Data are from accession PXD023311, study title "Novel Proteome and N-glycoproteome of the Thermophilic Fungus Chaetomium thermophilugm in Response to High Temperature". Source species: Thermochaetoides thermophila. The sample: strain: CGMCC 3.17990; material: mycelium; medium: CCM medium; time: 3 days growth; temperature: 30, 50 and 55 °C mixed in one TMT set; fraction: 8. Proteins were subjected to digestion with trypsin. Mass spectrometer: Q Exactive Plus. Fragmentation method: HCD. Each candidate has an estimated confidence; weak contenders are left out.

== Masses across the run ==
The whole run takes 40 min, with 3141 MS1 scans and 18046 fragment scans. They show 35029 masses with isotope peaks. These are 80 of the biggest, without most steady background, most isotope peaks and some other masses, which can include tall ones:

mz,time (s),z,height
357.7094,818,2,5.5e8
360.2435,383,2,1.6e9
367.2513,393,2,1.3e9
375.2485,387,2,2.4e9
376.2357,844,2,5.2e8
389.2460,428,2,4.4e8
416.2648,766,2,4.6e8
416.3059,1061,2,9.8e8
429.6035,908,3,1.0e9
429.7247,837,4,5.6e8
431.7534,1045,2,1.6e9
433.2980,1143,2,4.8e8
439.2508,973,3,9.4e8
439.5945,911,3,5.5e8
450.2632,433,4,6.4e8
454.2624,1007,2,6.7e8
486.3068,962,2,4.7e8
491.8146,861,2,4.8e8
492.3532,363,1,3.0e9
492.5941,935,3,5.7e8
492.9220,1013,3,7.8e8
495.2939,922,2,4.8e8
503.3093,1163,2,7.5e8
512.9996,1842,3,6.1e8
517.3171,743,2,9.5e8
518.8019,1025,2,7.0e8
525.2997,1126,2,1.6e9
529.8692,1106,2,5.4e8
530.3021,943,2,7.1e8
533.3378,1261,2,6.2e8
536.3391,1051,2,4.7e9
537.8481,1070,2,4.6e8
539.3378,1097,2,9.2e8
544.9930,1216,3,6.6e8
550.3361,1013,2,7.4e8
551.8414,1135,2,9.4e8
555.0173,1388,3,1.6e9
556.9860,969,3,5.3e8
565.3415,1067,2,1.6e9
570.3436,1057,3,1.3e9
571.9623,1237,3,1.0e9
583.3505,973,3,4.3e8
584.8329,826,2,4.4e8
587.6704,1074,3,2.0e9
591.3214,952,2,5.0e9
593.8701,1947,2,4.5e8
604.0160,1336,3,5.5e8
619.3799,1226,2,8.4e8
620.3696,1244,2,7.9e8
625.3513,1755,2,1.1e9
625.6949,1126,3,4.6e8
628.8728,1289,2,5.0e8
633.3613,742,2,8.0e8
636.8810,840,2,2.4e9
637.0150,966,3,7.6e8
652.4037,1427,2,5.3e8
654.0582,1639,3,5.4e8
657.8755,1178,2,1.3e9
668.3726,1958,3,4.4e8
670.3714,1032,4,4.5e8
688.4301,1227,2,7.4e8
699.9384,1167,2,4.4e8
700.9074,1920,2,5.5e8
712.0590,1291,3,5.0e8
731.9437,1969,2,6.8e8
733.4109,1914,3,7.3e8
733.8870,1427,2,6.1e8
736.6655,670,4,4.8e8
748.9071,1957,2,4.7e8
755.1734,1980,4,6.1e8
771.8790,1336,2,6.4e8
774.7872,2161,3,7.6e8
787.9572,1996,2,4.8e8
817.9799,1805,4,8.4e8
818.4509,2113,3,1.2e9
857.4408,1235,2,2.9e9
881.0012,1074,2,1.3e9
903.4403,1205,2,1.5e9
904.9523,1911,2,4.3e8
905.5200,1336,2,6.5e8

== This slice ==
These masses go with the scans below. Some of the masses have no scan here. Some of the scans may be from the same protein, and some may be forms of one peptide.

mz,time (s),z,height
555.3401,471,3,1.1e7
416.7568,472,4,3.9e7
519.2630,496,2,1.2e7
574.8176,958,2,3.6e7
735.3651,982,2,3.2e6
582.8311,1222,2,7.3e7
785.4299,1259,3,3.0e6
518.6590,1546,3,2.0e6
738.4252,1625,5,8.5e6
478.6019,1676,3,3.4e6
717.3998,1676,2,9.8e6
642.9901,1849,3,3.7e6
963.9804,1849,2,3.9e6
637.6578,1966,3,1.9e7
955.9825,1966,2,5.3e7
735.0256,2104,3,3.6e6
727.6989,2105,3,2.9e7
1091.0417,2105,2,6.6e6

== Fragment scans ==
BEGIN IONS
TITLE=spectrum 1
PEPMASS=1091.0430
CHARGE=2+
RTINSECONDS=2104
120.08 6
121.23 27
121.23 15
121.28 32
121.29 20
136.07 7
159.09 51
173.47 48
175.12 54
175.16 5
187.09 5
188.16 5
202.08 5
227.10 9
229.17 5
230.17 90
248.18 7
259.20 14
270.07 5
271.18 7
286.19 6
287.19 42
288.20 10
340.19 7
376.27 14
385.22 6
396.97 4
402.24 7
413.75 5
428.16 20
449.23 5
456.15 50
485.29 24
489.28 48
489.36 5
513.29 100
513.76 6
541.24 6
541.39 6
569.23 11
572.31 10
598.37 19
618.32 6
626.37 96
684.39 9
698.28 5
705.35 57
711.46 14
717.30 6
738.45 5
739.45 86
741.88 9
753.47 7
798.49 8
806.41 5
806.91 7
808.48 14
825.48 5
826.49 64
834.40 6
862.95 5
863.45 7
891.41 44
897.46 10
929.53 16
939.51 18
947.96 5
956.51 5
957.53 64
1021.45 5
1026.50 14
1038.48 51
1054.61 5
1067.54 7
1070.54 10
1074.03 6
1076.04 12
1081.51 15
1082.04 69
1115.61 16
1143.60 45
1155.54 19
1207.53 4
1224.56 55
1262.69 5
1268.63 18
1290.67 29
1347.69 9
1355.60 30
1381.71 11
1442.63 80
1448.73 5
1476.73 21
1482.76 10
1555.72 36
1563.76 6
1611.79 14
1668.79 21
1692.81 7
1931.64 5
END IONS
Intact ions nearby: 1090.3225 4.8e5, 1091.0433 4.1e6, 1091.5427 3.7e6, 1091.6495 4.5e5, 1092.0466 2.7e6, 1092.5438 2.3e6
Top hit: [TMT6plex]-GPELLSMWFGESESNIR
Confidence: confident
Annotation:
- b(3), 513.29
- b(4), 626.37
- cleaved tag, 230.17
- b(5), 739.45
- y(12), 1442.63
- precursor-H2O++, 1082.04
- b(7), 957.53
- b(6), 826.49
- y(6), 705.35
- y(10), 1224.56
- y(1), 175.12
- imm W, 159.09
- y(9), 1038.48
- y(4), 489.28
- b(8), 1143.60
- y(8), 891.41
- b(1), 287.19
- y(13), 1555.72
- y(11), 1355.60
- b(9), 1290.67
- a(3), 485.29
- b(11), 1476.73
- y(14), 1668.79
- a(4), 598.37
- b(7)-H2O, 939.51
- a(8), 1115.61
- a(7), 929.53
- a(5), 711.46
- a(1), 259.20
- b(6)-H2O, 808.48
- y(2), 288.20
- b(10), 1347.69
- PE internal, 227.10
- a(6), 798.49
- y(2)-NH3, 271.18
- PEL internal, 340.19
- y(3), 402.24
- b(13), 1692.81
- y(3)-NH3, 385.22
- y(5), 618.32
- y(7), 834.40
- b(12), 1563.76
- imm F, 120.08
- y(9)-NH3, 1021.45
- a(11), 1448.73
- SN internal, 202.08
- y(16)++, 947.96
- y(10)-NH3, 1207.53

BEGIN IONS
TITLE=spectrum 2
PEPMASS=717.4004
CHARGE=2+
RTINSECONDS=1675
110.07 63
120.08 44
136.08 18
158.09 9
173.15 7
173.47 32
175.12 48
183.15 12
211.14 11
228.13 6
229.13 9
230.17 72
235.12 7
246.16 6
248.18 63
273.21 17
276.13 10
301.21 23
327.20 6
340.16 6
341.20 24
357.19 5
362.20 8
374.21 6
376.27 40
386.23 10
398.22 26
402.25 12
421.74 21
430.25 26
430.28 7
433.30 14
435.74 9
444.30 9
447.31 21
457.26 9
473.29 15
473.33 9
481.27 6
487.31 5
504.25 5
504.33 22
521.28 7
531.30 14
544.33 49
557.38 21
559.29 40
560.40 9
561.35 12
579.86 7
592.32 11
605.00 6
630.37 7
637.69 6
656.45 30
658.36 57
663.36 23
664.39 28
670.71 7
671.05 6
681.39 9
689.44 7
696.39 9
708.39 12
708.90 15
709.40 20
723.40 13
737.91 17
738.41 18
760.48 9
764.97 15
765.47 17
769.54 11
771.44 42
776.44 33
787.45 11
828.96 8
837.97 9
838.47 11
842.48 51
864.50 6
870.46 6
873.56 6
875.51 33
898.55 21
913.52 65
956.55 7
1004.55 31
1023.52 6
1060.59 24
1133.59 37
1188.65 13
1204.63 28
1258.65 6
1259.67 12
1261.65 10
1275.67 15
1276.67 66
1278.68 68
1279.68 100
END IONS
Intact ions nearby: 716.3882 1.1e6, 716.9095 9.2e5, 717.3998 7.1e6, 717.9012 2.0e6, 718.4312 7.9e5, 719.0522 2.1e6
Top hit: [TMT6plex]-AEEVIAAFQAR
Confidence: confident
Annotation:
- cleaved tag, 230.17
- b(7), 913.52
- b(4), 658.36
- b(6), 842.48
- y(1), 175.12
- imm F, 120.08
- b(5), 771.44
- b(3), 559.29
- y(10), 1133.59
- y(8), 875.51
- y(7), 776.44
- y(9), 1004.55
- b(2), 430.25
- b(8), 1060.59
- y(6), 663.36
- b(1), 301.21
- precursor-H2O++ M+2, 709.40
- a(1), 273.21
- precursor-H2O++ M+1, 708.90
- a(3), 531.30
- b(9), 1188.65
- precursor-H2O++, 708.39
- a(2), 402.25
- y(5), 592.32
- y(2)-NH3, 229.13
- y(1)-NH3, 158.09
- a(4), 630.37
- y(4), 521.28
- y(2), 246.16
- y(3), 374.21
- y(4)-NH3, 504.25
- y(3)-NH3, 357.19

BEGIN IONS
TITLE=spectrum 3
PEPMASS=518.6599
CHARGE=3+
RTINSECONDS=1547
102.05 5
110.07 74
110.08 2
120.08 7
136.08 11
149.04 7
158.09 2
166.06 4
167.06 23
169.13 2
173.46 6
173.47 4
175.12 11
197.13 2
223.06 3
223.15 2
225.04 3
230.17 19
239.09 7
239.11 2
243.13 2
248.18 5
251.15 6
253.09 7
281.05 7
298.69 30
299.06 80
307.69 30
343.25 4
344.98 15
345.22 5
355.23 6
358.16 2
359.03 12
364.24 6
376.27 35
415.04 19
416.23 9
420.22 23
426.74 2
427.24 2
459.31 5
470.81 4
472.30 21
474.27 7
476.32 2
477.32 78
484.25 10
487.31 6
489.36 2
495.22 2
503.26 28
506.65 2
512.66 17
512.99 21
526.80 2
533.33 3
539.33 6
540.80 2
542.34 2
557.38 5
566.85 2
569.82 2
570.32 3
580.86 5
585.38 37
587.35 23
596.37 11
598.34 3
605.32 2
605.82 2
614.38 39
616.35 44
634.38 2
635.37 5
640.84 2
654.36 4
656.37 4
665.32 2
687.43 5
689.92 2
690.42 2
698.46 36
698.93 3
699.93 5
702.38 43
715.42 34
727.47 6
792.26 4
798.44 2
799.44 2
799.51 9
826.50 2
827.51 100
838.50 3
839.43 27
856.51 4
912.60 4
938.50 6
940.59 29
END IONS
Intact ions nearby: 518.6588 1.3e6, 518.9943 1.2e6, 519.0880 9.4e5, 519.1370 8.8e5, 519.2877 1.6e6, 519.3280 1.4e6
Top hit: [TMT6plex]-LEILQ[Deamidated]IHTK[TMT6plex]
Confidence: confident
Annotation:
- b(5), 827.51
- y(2), 477.32
- imm H, 110.07
- y(3), 614.38
- b(3), 585.38
- b(4), 698.46
- y(1), 376.27
- y(3)++, 307.69
- y(3)-H2O++, 298.69
- b(6), 940.59
- precursor-H2O+++ M+1, 512.99
- b(2), 472.30
- cleaved tag, 230.17
- precursor-H2O+++, 512.66
- y(3)-H2O, 596.37
- a(5), 799.51
- y(4)++, 364.24
- b(7)++, 539.33
- y(4)-H2O++, 355.23
- y(4), 727.47
- IH internal, 251.15
- a(3), 557.38
- imm E, 102.05
- y(2)-H2O, 459.31
- y(5), 856.51
- a(6), 912.60
- b(1), 343.25
- y(5)-H2O, 838.50
- y(7)-NH3++, 533.33
- EI internal, 243.13
- HT internal, 239.11
- IH-CO internal, 223.15

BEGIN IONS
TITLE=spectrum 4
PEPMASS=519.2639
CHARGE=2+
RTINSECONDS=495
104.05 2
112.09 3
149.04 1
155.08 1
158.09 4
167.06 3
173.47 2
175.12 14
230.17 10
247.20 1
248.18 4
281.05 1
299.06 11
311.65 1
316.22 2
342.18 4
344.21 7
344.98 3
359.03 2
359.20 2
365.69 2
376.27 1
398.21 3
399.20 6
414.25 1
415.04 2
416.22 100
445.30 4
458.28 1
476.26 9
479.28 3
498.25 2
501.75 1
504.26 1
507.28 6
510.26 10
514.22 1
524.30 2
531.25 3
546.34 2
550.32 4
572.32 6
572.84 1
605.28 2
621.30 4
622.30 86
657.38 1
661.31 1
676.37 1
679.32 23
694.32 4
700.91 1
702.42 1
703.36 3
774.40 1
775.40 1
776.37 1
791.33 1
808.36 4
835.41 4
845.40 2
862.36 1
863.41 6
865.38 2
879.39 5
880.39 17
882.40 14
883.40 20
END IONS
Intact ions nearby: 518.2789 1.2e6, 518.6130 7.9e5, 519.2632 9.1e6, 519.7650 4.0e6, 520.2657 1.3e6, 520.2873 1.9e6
Top hit: [TMT6plex]-NYDGPSR
Confidence: confident
Annotation:
- y(4), 416.22
- b(3), 622.30
- b(4), 679.32
- y(1), 175.12
- precursor-H2O++, 510.26
- cleaved tag, 230.17
- b(1), 344.21
- b(6), 863.41
- y(4)-NH3, 399.20
- b(2), 507.28
- y(3)-NH3, 342.18
- y(6), 694.32
- y(1)-NH3, 158.09
- a(6), 835.41
- y(4)-H2O, 398.21
- a(2), 479.28
- y(5), 531.25
- imm R-NH3, 112.09
- b(3)-NH3, 605.28
- a(1), 316.22
- b(6)-H2O, 845.40
- y(3), 359.20
- GP internal, 155.08
- y(5)-NH3, 514.22
- b(4)-H2O, 661.31
- b(5), 776.37

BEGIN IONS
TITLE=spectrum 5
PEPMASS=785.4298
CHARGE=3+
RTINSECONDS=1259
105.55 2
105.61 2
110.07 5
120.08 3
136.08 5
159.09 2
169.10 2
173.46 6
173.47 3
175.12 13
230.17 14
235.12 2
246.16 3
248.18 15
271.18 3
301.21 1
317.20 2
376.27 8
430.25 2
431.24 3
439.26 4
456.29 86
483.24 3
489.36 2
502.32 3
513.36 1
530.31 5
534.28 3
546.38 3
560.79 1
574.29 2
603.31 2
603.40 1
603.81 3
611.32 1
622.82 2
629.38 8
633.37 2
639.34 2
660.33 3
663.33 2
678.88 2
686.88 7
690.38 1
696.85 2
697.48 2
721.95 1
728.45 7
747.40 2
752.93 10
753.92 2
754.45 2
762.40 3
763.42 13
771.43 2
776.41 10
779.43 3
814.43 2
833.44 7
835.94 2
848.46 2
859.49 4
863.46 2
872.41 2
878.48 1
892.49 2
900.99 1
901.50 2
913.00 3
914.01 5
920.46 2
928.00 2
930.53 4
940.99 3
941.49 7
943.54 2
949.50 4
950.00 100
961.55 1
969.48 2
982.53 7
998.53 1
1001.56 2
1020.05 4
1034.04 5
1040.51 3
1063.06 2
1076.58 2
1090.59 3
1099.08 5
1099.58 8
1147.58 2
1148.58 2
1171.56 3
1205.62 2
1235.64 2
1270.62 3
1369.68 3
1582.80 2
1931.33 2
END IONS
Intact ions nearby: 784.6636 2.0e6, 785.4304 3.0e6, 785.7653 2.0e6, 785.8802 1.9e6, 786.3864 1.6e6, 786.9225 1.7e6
Top hit: [TMT6plex]-SNVVVMAATNRPNSIDPALR
Confidence: confident
Annotation:
- b(16)++, 950.00
- y(4), 456.29
- cleaved tag, 230.17
- y(1), 175.12
- b(4), 629.38
- b(5), 728.45
- b(11)++, 686.88
- y(9), 982.53
- b(16)-NH3++, 941.49
- b(3), 530.31
- b(18)++, 1034.04
- b(6), 859.49
- y(4)-NH3, 439.26
- b(7), 930.53
- a(3), 502.32
- b(19)++, 1090.59
- y(17)++, 913.00
- precursor-H2O+++, 779.43
- b(2), 431.24
- b(16)-H2O++, 940.99
- y(2)-NH3, 271.18
- y(7), 771.43
- PA internal, 169.10
- b(15)++, 892.49
- b(8), 1001.56
- b(14)++, 835.94
- b(1), 317.20
- y(16)++, 863.46
- y(11)-NH3, 1235.64
- b(17)++, 998.53

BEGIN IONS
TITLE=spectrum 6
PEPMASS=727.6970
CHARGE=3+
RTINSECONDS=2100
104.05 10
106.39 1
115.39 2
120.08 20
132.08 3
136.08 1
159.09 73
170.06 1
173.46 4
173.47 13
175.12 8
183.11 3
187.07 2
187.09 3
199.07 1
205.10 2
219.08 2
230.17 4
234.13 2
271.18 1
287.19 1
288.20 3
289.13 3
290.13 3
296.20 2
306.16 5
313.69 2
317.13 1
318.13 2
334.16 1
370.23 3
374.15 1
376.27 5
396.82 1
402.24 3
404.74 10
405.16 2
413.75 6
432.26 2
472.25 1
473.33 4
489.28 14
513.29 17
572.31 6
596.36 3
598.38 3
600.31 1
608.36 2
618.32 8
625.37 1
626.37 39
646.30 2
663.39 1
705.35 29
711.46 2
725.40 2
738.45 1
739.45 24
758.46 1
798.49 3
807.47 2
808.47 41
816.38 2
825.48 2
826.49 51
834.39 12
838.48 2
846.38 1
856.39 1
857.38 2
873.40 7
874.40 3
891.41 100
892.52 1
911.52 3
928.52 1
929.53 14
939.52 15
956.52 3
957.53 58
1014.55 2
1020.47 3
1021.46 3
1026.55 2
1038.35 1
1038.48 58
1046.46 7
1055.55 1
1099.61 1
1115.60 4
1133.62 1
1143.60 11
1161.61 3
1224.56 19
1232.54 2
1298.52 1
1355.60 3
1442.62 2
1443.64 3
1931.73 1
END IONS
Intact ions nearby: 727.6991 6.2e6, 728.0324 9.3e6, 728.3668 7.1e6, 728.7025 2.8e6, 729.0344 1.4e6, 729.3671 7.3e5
Same neutral mass as scan 1, in a different charge state and at about the same time. The peaks in common include that scan's y(5), y(6), y(7), y(8), y(9), y(10), y(11) and y(12).
Top hit: [TMT6plex]-GPELLSMWFGESESNIR
Confidence: confident
Annotation:
- y(8), 891.41
- imm W, 159.09
- y(9), 1038.48
- b(7), 957.53
- b(6), 826.49
- b(6)-H2O, 808.47
- b(4), 626.37
- y(6), 705.35
- b(5), 739.45
- imm F, 120.08
- y(10), 1224.56
- b(3), 513.29
- b(7)-H2O, 939.52
- a(7), 929.53
- y(4), 489.28
- y(7), 834.39
- b(8), 1143.60
- imm M, 104.05
- y(5), 618.32
- y(1), 175.12
- y(8)-H2O, 873.40
- WF-CO internal, 306.16
- a(8), 1115.60
- cleaved tag, 230.17
- y(9)-H2O, 1020.47
- a(4), 598.38
- y(11), 1355.60
- y(8)-NH3, 874.40
- a(6), 798.49
- y(12) M+1, 1443.64
- y(9)-NH3, 1021.46
- MW-CO internal, 290.13
- y(3), 402.24
- y(2), 288.20
- MW internal, 318.13
- FG internal, 205.10
- a(5), 711.46
- SMW internal, 405.16
- SM internal, 219.08
- y(7)-H2O, 816.38
- y(12), 1442.62
- b(4)-H2O, 608.36
- GE internal, 187.07
- y(2)-NH3, 271.18
- y(4)-NH3, 472.25
- WF internal, 334.16
- b(1), 287.19
- y(5)-H2O, 600.31

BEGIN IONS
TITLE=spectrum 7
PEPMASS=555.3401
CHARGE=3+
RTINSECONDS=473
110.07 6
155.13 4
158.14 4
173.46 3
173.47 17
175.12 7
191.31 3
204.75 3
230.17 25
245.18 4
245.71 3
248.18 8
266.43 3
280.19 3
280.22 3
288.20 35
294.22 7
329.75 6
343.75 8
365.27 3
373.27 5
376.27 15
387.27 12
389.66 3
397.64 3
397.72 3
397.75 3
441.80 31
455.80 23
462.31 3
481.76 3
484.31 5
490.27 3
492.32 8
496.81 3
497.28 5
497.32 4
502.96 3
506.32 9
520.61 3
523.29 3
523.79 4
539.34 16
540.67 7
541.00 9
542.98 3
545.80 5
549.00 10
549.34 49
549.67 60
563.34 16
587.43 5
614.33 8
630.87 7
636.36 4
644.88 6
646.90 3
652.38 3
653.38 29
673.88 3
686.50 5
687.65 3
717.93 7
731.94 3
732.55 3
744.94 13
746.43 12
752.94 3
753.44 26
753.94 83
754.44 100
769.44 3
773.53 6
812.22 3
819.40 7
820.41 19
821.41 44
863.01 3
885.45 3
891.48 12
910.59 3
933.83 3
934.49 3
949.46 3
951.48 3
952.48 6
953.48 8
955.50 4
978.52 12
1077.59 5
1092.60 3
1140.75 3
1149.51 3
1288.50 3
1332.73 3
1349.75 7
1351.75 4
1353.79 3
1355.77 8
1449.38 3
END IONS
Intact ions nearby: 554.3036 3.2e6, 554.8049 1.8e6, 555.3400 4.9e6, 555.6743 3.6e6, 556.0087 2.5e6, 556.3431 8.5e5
Top hit: [TMT6plex]-K[TMT6plex]VSHTNYK[TMT6plex]
Confidence: confident
Annotation:
- precursor-NH3+++, 549.67
- precursor-H2O+++, 549.34
- y(3), 653.38
- cleaved tag, 230.17
- b(4)++, 455.80
- y(2), 539.34
- b(6)++, 563.34
- y(1), 376.27
- y(5), 891.48
- y(6), 978.52
- b(3)++, 387.27
- b(5)++, 506.32
- b(2)++, 343.75
- b(1)++, 294.22
- imm H, 110.07
- b(7)++, 644.88
- b(3), 773.53
- y(7), 1077.59
- b(1), 587.43
- b(2), 686.50
- b(5)-H2O++, 497.32
- y(3)-NH3, 636.36
- b(4), 910.59

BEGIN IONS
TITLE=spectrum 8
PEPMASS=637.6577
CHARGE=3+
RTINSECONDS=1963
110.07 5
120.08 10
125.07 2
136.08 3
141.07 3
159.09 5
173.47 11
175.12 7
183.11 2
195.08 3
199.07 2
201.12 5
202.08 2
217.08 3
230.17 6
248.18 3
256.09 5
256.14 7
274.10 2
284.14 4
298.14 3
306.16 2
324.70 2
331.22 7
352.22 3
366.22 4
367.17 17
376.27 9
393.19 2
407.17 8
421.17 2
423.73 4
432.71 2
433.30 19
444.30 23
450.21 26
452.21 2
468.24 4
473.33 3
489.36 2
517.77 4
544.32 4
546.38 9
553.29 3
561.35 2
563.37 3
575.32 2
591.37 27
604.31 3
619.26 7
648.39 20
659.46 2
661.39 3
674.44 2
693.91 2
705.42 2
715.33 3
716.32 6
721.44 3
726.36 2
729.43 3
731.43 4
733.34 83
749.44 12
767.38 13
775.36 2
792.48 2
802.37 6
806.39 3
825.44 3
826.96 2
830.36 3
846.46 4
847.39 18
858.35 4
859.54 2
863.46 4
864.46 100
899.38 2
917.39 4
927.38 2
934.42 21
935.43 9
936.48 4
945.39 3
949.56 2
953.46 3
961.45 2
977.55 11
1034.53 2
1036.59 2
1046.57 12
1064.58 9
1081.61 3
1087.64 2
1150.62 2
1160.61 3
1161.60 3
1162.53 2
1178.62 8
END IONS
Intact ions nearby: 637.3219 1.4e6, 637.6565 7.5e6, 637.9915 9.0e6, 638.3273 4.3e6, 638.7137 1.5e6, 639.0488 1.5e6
Top hit: [TMT6plex]-TLFGTDLSNPWGSMR
Confidence: confident
Annotation:
- b(6), 864.46
- y(6), 733.34
- b(3), 591.37
- y(4), 450.21
- b(2), 444.30
- y(8), 934.42
- b(4), 648.39
- y(7), 847.39
- y(6)++, 367.17
- b(8)-H2O, 1046.57
- b(5), 749.44
- b(7), 977.55
- imm F, 120.08
- b(8), 1064.58
- b(9), 1178.62
- y(1), 175.12
- b(1), 331.22
- PW-CO internal, 256.14
- y(5)-NH3, 619.26
- y(6)-NH3, 716.32
- cleaved tag, 230.17
- GTD-H2O internal, 256.09
- LS internal, 201.12
- imm W, 159.09
- PW internal, 284.14
- b(6)-H2O, 846.46
- y(8)-NH3, 917.39
- b(5)-H2O, 731.43
- a(5), 721.44
- y(7)-NH3, 830.36
- y(6)-H2O, 715.33
- TD internal, 217.08
- a(3), 563.37
- b(9)-H2O, 1160.61
- b(9)-NH3, 1161.60
- y(2), 306.16
- a(8), 1036.59
- a(7), 949.56
- SN internal, 202.08
- GTD internal, 274.10
- y(3), 393.19
- y(10), 1162.53
- FGTD internal, 421.17
- TD-H2O internal, 199.07
- LS-H2O internal, 183.11

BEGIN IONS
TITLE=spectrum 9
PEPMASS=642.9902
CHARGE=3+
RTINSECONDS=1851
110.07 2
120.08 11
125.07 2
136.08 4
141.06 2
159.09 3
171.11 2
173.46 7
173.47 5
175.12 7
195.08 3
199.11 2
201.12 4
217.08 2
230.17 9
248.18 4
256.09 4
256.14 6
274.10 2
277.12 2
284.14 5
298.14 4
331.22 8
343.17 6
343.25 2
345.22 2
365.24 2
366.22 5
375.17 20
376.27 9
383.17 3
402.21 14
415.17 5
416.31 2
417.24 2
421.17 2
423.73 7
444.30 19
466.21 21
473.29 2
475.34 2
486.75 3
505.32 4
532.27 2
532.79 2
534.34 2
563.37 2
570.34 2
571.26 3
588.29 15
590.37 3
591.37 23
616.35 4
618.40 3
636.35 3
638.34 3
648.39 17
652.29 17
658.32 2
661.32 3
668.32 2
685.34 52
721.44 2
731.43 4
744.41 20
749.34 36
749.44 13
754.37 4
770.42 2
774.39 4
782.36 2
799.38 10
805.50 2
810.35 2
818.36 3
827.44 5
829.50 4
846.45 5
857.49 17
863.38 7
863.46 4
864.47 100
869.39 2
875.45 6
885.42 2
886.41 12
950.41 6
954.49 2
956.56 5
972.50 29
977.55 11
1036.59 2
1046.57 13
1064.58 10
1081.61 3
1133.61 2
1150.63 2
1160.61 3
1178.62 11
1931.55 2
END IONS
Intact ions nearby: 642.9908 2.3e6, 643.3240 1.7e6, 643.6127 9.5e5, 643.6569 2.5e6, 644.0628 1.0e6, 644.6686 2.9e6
Against scan 8, this peptide measures about 16.00 Da heavier. Shared peaks include that scan's b(3), b(4), b(5), b(6), b(7), b(8), b(9) and y(1). Moved by the same mass, divided by the ion's charge: that scan's y(4) to 466.21, y(6) to 749.34, y(6)++ to 375.17, y(7) to 863.38, y(8) to 950.41.
Top hit: [TMT6plex]-TLFGTDLSNPWGSM[Oxidation]R
Confidence: confident
Annotation:
- b(6), 864.47
- y(6)-CH4SO, 685.34
- y(6), 749.34
- b(3), 591.37
- y(4), 466.21
- y(6)++, 375.17
- b(2), 444.30
- y(5), 652.29
- b(4), 648.39
- y(5)-CH4SO, 588.29
- y(4)-CH4SO, 402.21
- b(8)-H2O, 1046.57
- b(5), 749.44
- y(8)-CH4SO, 886.41
- imm F, 120.08
- b(7), 977.55
- b(9), 1178.62
- y(7)-CH4SO, 799.38
- b(8), 1064.58
- cleaved tag, 230.17
- b(1), 331.22
- y(7), 863.38
- y(1), 175.12
- y(8), 950.41
- y(6)-CH4SO++, 343.17
- PW-CO internal, 256.14
- b(6)-H2O, 846.45
- PW internal, 284.14
- LS internal, 201.12
- GTD-H2O internal, 256.09
- b(5)-H2O, 731.43
- b(9)-H2O, 1160.61
- imm W, 159.09
- a(8), 1036.59
- a(9), 1150.63
- TD internal, 217.08
- a(5), 721.44
- FGTD internal, 421.17
- a(2), 416.31
- a(3), 563.37
- GTD internal, 274.10

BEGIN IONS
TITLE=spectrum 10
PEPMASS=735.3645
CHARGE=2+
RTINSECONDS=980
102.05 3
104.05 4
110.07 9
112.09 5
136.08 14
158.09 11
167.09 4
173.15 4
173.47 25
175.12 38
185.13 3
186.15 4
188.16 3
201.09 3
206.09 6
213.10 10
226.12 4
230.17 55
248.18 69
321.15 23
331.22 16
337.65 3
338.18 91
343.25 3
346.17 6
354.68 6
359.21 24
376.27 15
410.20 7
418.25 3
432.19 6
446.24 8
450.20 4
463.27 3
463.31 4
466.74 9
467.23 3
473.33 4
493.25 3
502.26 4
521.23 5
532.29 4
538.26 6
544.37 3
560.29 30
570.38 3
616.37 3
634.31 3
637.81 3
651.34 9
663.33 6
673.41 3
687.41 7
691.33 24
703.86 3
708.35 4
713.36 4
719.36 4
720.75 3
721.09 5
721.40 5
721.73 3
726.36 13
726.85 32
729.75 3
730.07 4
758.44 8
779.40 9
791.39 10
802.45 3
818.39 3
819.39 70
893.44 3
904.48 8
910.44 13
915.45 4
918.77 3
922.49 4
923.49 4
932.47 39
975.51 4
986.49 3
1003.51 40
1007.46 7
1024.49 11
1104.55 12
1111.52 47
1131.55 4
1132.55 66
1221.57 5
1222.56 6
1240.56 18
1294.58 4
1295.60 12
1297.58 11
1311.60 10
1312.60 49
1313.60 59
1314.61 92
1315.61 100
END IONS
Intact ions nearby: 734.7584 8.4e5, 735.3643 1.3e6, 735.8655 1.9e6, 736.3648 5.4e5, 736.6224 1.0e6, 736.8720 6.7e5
Top hit: [TMT6plex]-ESNMQLAEYR
Confidence: confident
Annotation:
- y(2), 338.18
- b(5), 819.39
- b(8), 1132.55
- cleaved tag, 230.17
- y(9), 1111.52
- b(7), 1003.51
- b(6), 932.47
- y(1), 175.12
- precursor-NH3++, 726.85
- b(3), 560.29
- b(1), 359.21
- b(4), 691.33
- y(2)-NH3, 321.15
- a(1), 331.22
- imm Y, 136.08
- precursor-H2O++, 726.36
- y(7), 910.44
- a(8), 1104.55
- y(1)-NH3, 158.09
- y(8), 1024.49
- a(5), 791.39
- y(6), 779.40
- y(5), 651.34
- b(2), 446.24
- y(8)-NH3, 1007.46
- y(4), 538.26
- a(4), 663.33
- y(4)-NH3, 521.23
- imm R-NH3, 112.09
- b(6)-NH3, 915.45
- y(3)-NH3, 450.20
- imm M, 104.05
- a(3), 532.29
- a(7), 975.51
- a(2), 418.25
- y(5)-NH3, 634.31
- LA internal, 185.13
- AE internal, 201.09
- b(7)-NH3, 986.49
- imm E, 102.05

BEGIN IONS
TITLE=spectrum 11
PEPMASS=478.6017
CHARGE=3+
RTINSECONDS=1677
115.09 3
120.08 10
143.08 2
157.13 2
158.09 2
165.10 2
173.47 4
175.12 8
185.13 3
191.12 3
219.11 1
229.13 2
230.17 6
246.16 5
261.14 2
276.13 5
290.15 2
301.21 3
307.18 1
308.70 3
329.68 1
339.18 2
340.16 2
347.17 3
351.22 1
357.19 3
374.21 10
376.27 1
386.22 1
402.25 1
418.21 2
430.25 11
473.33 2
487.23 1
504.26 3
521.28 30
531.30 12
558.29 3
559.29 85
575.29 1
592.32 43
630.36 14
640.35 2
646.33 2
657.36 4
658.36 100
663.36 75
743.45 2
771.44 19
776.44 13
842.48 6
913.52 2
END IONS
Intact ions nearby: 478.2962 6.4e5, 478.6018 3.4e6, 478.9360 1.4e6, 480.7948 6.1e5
Same neutral mass as scan 2, in a different charge state and at about the same time. Recurring here: that scan's b(7), y(1), y(2), y(3), y(4), y(5), y(6) and y(7).
Top hit: [TMT6plex]-AEEVIAAFQAR
Confidence: confident
Annotation:
- b(4), 658.36
- b(3), 559.29
- y(6), 663.36
- y(5), 592.32
- y(4), 521.28
- b(5), 771.44
- a(4), 630.36
- y(7), 776.44
- a(3), 531.30
- b(2), 430.25
- y(3), 374.21
- imm F, 120.08
- y(1), 175.12
- cleaved tag, 230.17
- b(6), 842.48
- FQ internal, 276.13
- y(2), 246.16
- y(3)-NH3, 357.19
- AA-CO internal, 115.09
- b(1), 301.21
- IA internal, 185.13
- AFQ internal, 347.17
- AF-CO internal, 191.12
- y(4)-NH3, 504.26
- IA-CO internal, 157.13
- y(4)++, 261.14
- y(1)-NH3, 158.09
- y(2)-NH3, 229.13
- AAFQ internal, 418.21
- AA internal, 143.08
- y(6)-NH3, 646.33
- b(7), 913.52
- a(5), 743.45
- b(4)-H2O, 640.35
- AAF internal, 290.15
- AF internal, 219.11
- y(5)-NH3, 575.29
- a(2), 402.25

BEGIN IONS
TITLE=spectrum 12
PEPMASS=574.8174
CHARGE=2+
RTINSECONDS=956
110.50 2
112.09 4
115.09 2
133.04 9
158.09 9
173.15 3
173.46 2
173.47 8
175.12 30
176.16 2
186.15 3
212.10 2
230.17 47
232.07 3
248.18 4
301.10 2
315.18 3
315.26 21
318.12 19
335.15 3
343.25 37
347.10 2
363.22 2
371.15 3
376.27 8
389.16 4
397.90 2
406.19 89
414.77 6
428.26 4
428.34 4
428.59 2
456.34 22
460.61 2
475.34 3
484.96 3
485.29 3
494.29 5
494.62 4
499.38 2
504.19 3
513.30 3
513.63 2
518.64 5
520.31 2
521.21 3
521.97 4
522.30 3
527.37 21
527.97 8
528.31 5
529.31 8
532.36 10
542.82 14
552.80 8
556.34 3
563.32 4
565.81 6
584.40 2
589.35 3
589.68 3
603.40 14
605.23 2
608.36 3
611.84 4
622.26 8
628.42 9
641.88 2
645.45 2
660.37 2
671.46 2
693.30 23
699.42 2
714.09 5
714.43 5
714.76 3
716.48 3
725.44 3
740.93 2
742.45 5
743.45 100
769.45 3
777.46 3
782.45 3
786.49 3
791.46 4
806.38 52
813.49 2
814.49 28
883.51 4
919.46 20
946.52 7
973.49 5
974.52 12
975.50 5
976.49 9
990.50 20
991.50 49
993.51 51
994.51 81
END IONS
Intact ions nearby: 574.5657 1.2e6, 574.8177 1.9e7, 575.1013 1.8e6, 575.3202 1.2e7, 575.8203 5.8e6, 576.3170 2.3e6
Top hit: [TMT6plex]-LLATDAC[Carbamidomethyl]R
Confidence: confident
Annotation:
- b(5), 743.45
- y(3), 406.19
- y(7), 806.38
- cleaved tag, 230.17
- b(1), 343.25
- y(1), 175.12
- b(6), 814.49
- y(6), 693.30
- b(2), 456.34
- b(3), 527.37
- a(1), 315.26
- y(2)-NH3, 318.12
- b(7), 974.52
- imm C(cam), 133.04
- b(4), 628.42
- y(1)-NH3, 158.09
- y(5), 622.26
- a(7), 946.52
- precursor-H2O++, 565.81
- y(3)-NH3, 389.16
- imm R-NH3, 112.09
- a(2), 428.34
- AC[Carbamidomethyl] internal, 232.07
- y(4), 521.21
- y(2), 335.15
- b(5)-H2O, 725.44
- a(6), 786.49
- y(4)-NH3, 504.19
- y(5)-NH3, 605.23
- a(3), 499.38
- DAC[Carbamidomethyl] internal, 347.10

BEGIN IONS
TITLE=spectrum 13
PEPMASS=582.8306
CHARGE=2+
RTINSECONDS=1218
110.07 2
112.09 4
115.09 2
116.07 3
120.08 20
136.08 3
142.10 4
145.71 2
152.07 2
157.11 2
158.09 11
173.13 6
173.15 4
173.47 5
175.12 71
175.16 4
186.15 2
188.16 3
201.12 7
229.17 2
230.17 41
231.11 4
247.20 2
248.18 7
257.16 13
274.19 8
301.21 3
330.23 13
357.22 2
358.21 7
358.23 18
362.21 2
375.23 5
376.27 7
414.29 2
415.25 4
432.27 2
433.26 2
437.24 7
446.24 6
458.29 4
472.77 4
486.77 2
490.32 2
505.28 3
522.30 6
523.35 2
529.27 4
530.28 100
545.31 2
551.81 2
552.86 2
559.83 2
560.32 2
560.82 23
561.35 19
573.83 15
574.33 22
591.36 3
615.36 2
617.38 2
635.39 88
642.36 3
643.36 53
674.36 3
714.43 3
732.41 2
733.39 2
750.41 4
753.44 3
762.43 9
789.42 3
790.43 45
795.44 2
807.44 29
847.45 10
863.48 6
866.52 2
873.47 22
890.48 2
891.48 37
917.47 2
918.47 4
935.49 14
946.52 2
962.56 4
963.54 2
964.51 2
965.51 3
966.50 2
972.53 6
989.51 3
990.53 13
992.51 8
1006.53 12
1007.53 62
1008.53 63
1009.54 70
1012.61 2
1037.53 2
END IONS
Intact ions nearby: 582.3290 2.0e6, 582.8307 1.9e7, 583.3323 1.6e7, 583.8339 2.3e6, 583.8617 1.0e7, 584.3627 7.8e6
Top hit: [TMT6plex]-QGDLFTVR
Confidence: confident
Annotation:
- b(3), 530.28
- y(5), 635.39
- y(1), 175.12
- b(4), 643.36
- b(5), 790.43
- cleaved tag, 230.17
- b(6), 891.48
- y(7), 807.44
- b(6)-H2O, 873.47
- imm F, 120.08
- b(1), 358.23
- precursor-H2O++, 573.83
- a(1), 330.23
- y(2)-NH3, 257.16
- y(1)-NH3, 158.09
- a(5), 762.43
- y(2), 274.19
- TV internal, 201.12
- y(3)-NH3, 358.21
- TV-CO internal, 173.13
- b(7)-H2O, 972.53
- a(6), 863.48
- y(4), 522.30
- y(3), 375.23
- b(2), 415.25
- imm R-NH3, 112.09
- y(6), 750.41
- y(7)-H2O, 789.42
- y(4)-NH3, 505.28
- a(4), 615.36
- y(3)-H2O, 357.22
- y(1)-H2O, 157.11
- y(6)-NH3, 733.39
- y(6)-H2O, 732.41
- y(5)-H2O, 617.38
- LFT internal, 362.21

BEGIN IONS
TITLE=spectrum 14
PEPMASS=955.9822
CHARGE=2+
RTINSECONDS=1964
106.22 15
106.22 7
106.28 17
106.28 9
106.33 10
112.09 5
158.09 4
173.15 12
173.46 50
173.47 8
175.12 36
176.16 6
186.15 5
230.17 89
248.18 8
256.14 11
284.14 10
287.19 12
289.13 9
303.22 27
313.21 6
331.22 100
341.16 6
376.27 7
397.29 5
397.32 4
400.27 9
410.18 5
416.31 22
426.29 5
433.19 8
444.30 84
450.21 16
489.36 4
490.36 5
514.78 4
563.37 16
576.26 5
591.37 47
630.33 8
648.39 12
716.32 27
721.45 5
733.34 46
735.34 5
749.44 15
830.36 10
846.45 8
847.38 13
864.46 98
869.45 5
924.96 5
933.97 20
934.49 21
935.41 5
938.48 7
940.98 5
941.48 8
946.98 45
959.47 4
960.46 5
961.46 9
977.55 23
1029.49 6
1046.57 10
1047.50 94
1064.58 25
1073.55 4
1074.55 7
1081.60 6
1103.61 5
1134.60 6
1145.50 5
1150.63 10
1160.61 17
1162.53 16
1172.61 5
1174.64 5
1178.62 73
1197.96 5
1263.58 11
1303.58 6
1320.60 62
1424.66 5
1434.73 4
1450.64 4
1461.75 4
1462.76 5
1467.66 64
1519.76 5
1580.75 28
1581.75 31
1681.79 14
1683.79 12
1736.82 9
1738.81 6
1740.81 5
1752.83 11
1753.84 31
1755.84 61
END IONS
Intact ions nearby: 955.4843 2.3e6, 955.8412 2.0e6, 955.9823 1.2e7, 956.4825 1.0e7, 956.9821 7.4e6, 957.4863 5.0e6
Same neutral mass as scan 8, at another charge and at about the same time. Recurring here: scan 8's b(7), b(8), b(9), y(1), y(4), y(6), y(7) and y(10).
Top hit: [TMT6plex]-TLFGTDLSNPWGSMR
Confidence: confident
Annotation:
- b(1), 331.22
- b(6), 864.46
- y(9), 1047.50
- cleaved tag, 230.17
- b(2), 444.30
- b(9), 1178.62
- y(13), 1467.66
- y(12), 1320.60
- b(3), 591.37
- y(6), 733.34
- precursor-H2O++, 946.98
- y(1), 175.12
- y(14) M+1, 1581.75
- y(14), 1580.75
- a(1), 303.22
- y(6)-NH3, 716.32
- b(8), 1064.58
- b(7), 977.55
- a(2), 416.31
- b(9)-H2O, 1160.61
- y(10), 1162.53
- a(3), 563.37
- y(4), 450.21
- b(5), 749.44
- y(7), 847.38
- b(4), 648.39
- PW-CO internal, 256.14
- y(11), 1263.58
- y(7)-NH3, 830.36
- a(9), 1150.63
- b(8)-H2O, 1046.57
- PW internal, 284.14
- y(2)-NH3, 289.13
- b(6)-H2O, 846.45
- y(4)-NH3, 433.19
- PWG internal, 341.16
- y(12)-NH3, 1303.58
- y(9)-H2O, 1029.49
- imm R-NH3, 112.09
- b(11) M+1, 1462.76
- b(2)-H2O, 426.29
- a(5), 721.45
- y(10)-NH3, 1145.50
- y(1)-NH3, 158.09
- b(11), 1461.75
- y(13)-NH3, 1450.64

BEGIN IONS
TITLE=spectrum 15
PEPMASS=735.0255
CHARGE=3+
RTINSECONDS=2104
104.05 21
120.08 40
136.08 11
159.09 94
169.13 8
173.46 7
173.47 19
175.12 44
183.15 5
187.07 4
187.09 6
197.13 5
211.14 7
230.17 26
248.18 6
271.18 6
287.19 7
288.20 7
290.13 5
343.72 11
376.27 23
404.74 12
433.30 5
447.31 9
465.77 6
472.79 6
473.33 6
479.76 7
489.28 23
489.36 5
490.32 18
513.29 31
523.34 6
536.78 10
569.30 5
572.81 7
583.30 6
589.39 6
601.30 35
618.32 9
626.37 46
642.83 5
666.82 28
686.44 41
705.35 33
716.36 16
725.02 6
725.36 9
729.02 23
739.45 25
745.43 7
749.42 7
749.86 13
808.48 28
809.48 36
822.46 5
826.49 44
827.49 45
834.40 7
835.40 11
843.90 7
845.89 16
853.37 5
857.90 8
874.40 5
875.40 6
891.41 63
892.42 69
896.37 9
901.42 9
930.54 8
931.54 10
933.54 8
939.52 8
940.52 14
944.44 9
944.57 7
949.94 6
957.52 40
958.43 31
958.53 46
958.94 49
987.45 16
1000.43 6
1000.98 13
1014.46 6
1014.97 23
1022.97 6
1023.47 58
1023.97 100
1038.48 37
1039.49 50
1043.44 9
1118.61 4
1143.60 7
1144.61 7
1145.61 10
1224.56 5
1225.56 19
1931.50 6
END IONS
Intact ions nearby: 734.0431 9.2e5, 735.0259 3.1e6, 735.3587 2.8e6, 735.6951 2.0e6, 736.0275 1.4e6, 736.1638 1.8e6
Top hit: none found

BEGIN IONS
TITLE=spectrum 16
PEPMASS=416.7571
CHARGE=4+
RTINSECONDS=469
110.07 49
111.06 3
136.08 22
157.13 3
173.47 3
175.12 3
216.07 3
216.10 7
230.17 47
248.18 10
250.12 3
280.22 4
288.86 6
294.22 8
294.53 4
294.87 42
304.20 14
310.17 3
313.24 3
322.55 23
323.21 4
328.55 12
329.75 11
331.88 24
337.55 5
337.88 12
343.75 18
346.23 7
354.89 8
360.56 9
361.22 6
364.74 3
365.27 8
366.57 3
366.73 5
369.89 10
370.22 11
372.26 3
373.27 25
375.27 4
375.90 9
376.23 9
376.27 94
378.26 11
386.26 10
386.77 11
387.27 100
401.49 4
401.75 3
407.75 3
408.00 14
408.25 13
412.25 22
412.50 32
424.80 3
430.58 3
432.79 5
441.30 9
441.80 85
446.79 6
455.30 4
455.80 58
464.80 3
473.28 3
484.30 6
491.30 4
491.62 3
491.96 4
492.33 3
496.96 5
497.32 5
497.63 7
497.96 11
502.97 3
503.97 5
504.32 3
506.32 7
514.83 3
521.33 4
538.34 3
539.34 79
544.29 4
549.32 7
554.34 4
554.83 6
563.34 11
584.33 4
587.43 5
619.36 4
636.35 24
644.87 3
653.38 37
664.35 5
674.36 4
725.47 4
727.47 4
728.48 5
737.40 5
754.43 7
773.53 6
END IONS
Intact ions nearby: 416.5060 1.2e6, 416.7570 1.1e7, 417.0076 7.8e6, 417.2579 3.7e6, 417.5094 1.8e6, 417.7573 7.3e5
Same neutral mass as scan 7, in a different charge state and at about the same time. The peaks in common include scan 7's b(3)++, b(4)++, b(5)++, b(6)++, b(7)++, y(1), y(2) and y(3).
Top hit: [TMT6plex]-K[TMT6plex]VSHTNYK[TMT6plex]
Confidence: confident
Annotation:
- b(3)++, 387.27
- y(1), 376.27
- y(2), 539.34
- b(4)++, 455.80
- imm H, 110.07
- cleaved tag, 230.17
- y(3), 653.38
- precursor-NH3++++, 412.50
- y(3)-NH3, 636.35
- imm Y, 136.08
- precursor-H2O++++, 412.25
- b(2)++, 343.75
- b(4)+++, 304.20
- b(5)+++, 337.88
- b(6)++, 563.34
- b(3)-H2O++, 378.26
- b(6)+++ M+1, 376.23
- b(6)+++, 375.90
- b(1)++, 294.22
- y(4), 754.43
- TN internal, 216.10
- b(5)++, 506.32
- b(4)-H2O++, 446.79
- b(3), 773.53
- b(6)-NH3++, 554.83
- b(5)-H2O++, 497.32
- b(1), 587.43
- y(4)-NH3, 737.40
- b(6)-H2O++, 554.34
- y(2)-H2O, 521.33
- b(7)++, 644.87

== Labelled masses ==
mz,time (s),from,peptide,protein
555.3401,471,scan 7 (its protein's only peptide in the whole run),[TMT6plex]-K[TMT6plex]VSHTNYK[TMT6plex],Proteasome subunit alpha type (G0S1K1) (rests on one peptide)
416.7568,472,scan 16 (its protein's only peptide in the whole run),[TMT6plex]-K[TMT6plex]VSHTNYK[TMT6plex],Proteasome subunit alpha type (G0S1K1) (rests on one peptide)
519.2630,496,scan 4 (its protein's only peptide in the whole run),[TMT6plex]-NYDGPSR,Putative LAS seventeen-binding protein (G0S914) (rests on one peptide)
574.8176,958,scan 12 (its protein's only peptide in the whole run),[TMT6plex]-LLATDAC[Carbamidomethyl]R,ethanolamine-phosphate cytidylyltransferase (G0SEA4) (rests on one peptide)
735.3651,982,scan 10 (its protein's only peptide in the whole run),[TMT6plex]-ESNMQLAEYR,Enzyme regulator-like protein (G0S0H1) (rests on one peptide)
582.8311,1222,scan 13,[TMT6plex]-QGDLFTVR,Putative cell division control protein (G0S6Y2)
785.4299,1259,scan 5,[TMT6plex]-SNVVVMAATNRPNSIDPALR,Putative cell division control protein (G0S6Y2)
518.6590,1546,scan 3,[TMT6plex]-LEILQ[Deamidated]IHTK[TMT6plex],Putative cell division control protein (G0S6Y2)
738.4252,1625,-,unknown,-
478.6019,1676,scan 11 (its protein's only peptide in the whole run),[TMT6plex]-AEEVIAAFQAR,FHA domain-containing protein (G0RZU1) (rests on one peptide)
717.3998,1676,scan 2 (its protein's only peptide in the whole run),[TMT6plex]-AEEVIAAFQAR,FHA domain-containing protein (G0RZU1) (rests on one peptide)
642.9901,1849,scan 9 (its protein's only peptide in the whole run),[TMT6plex]-TLFGTDLSNPWGSM[Oxidation]R,Survival factor 1 (G0S4L4) (rests on one peptide)
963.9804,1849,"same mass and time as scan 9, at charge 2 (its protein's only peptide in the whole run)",[TMT6plex]-TLFGTDLSNPWGSM[Oxidation]R,Survival factor 1 (G0S4L4) (rests on one peptide)
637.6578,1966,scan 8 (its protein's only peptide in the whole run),[TMT6plex]-TLFGTDLSNPWGSMR,Survival factor 1 (G0S4L4) (rests on one peptide)
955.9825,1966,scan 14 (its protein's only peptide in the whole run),[TMT6plex]-TLFGTDLSNPWGSMR,Survival factor 1 (G0S4L4) (rests on one peptide)
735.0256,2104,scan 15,unknown,-
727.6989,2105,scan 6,[TMT6plex]-GPELLSMWFGESESNIR,Putative cell division control protein (G0S6Y2)
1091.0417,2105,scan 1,[TMT6plex]-GPELLSMWFGESESNIR,Putative cell division control protein (G0S6Y2)

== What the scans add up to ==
- Scans 1, 3, 5, 6 and 13: 4 peptides of Putative cell division control protein (CTHT_0027280, G0S6Y2, Chaetomium thermophilum). These scans cover residues 164-171, 355-374, 394-402 and 561-577 of its 819 residues.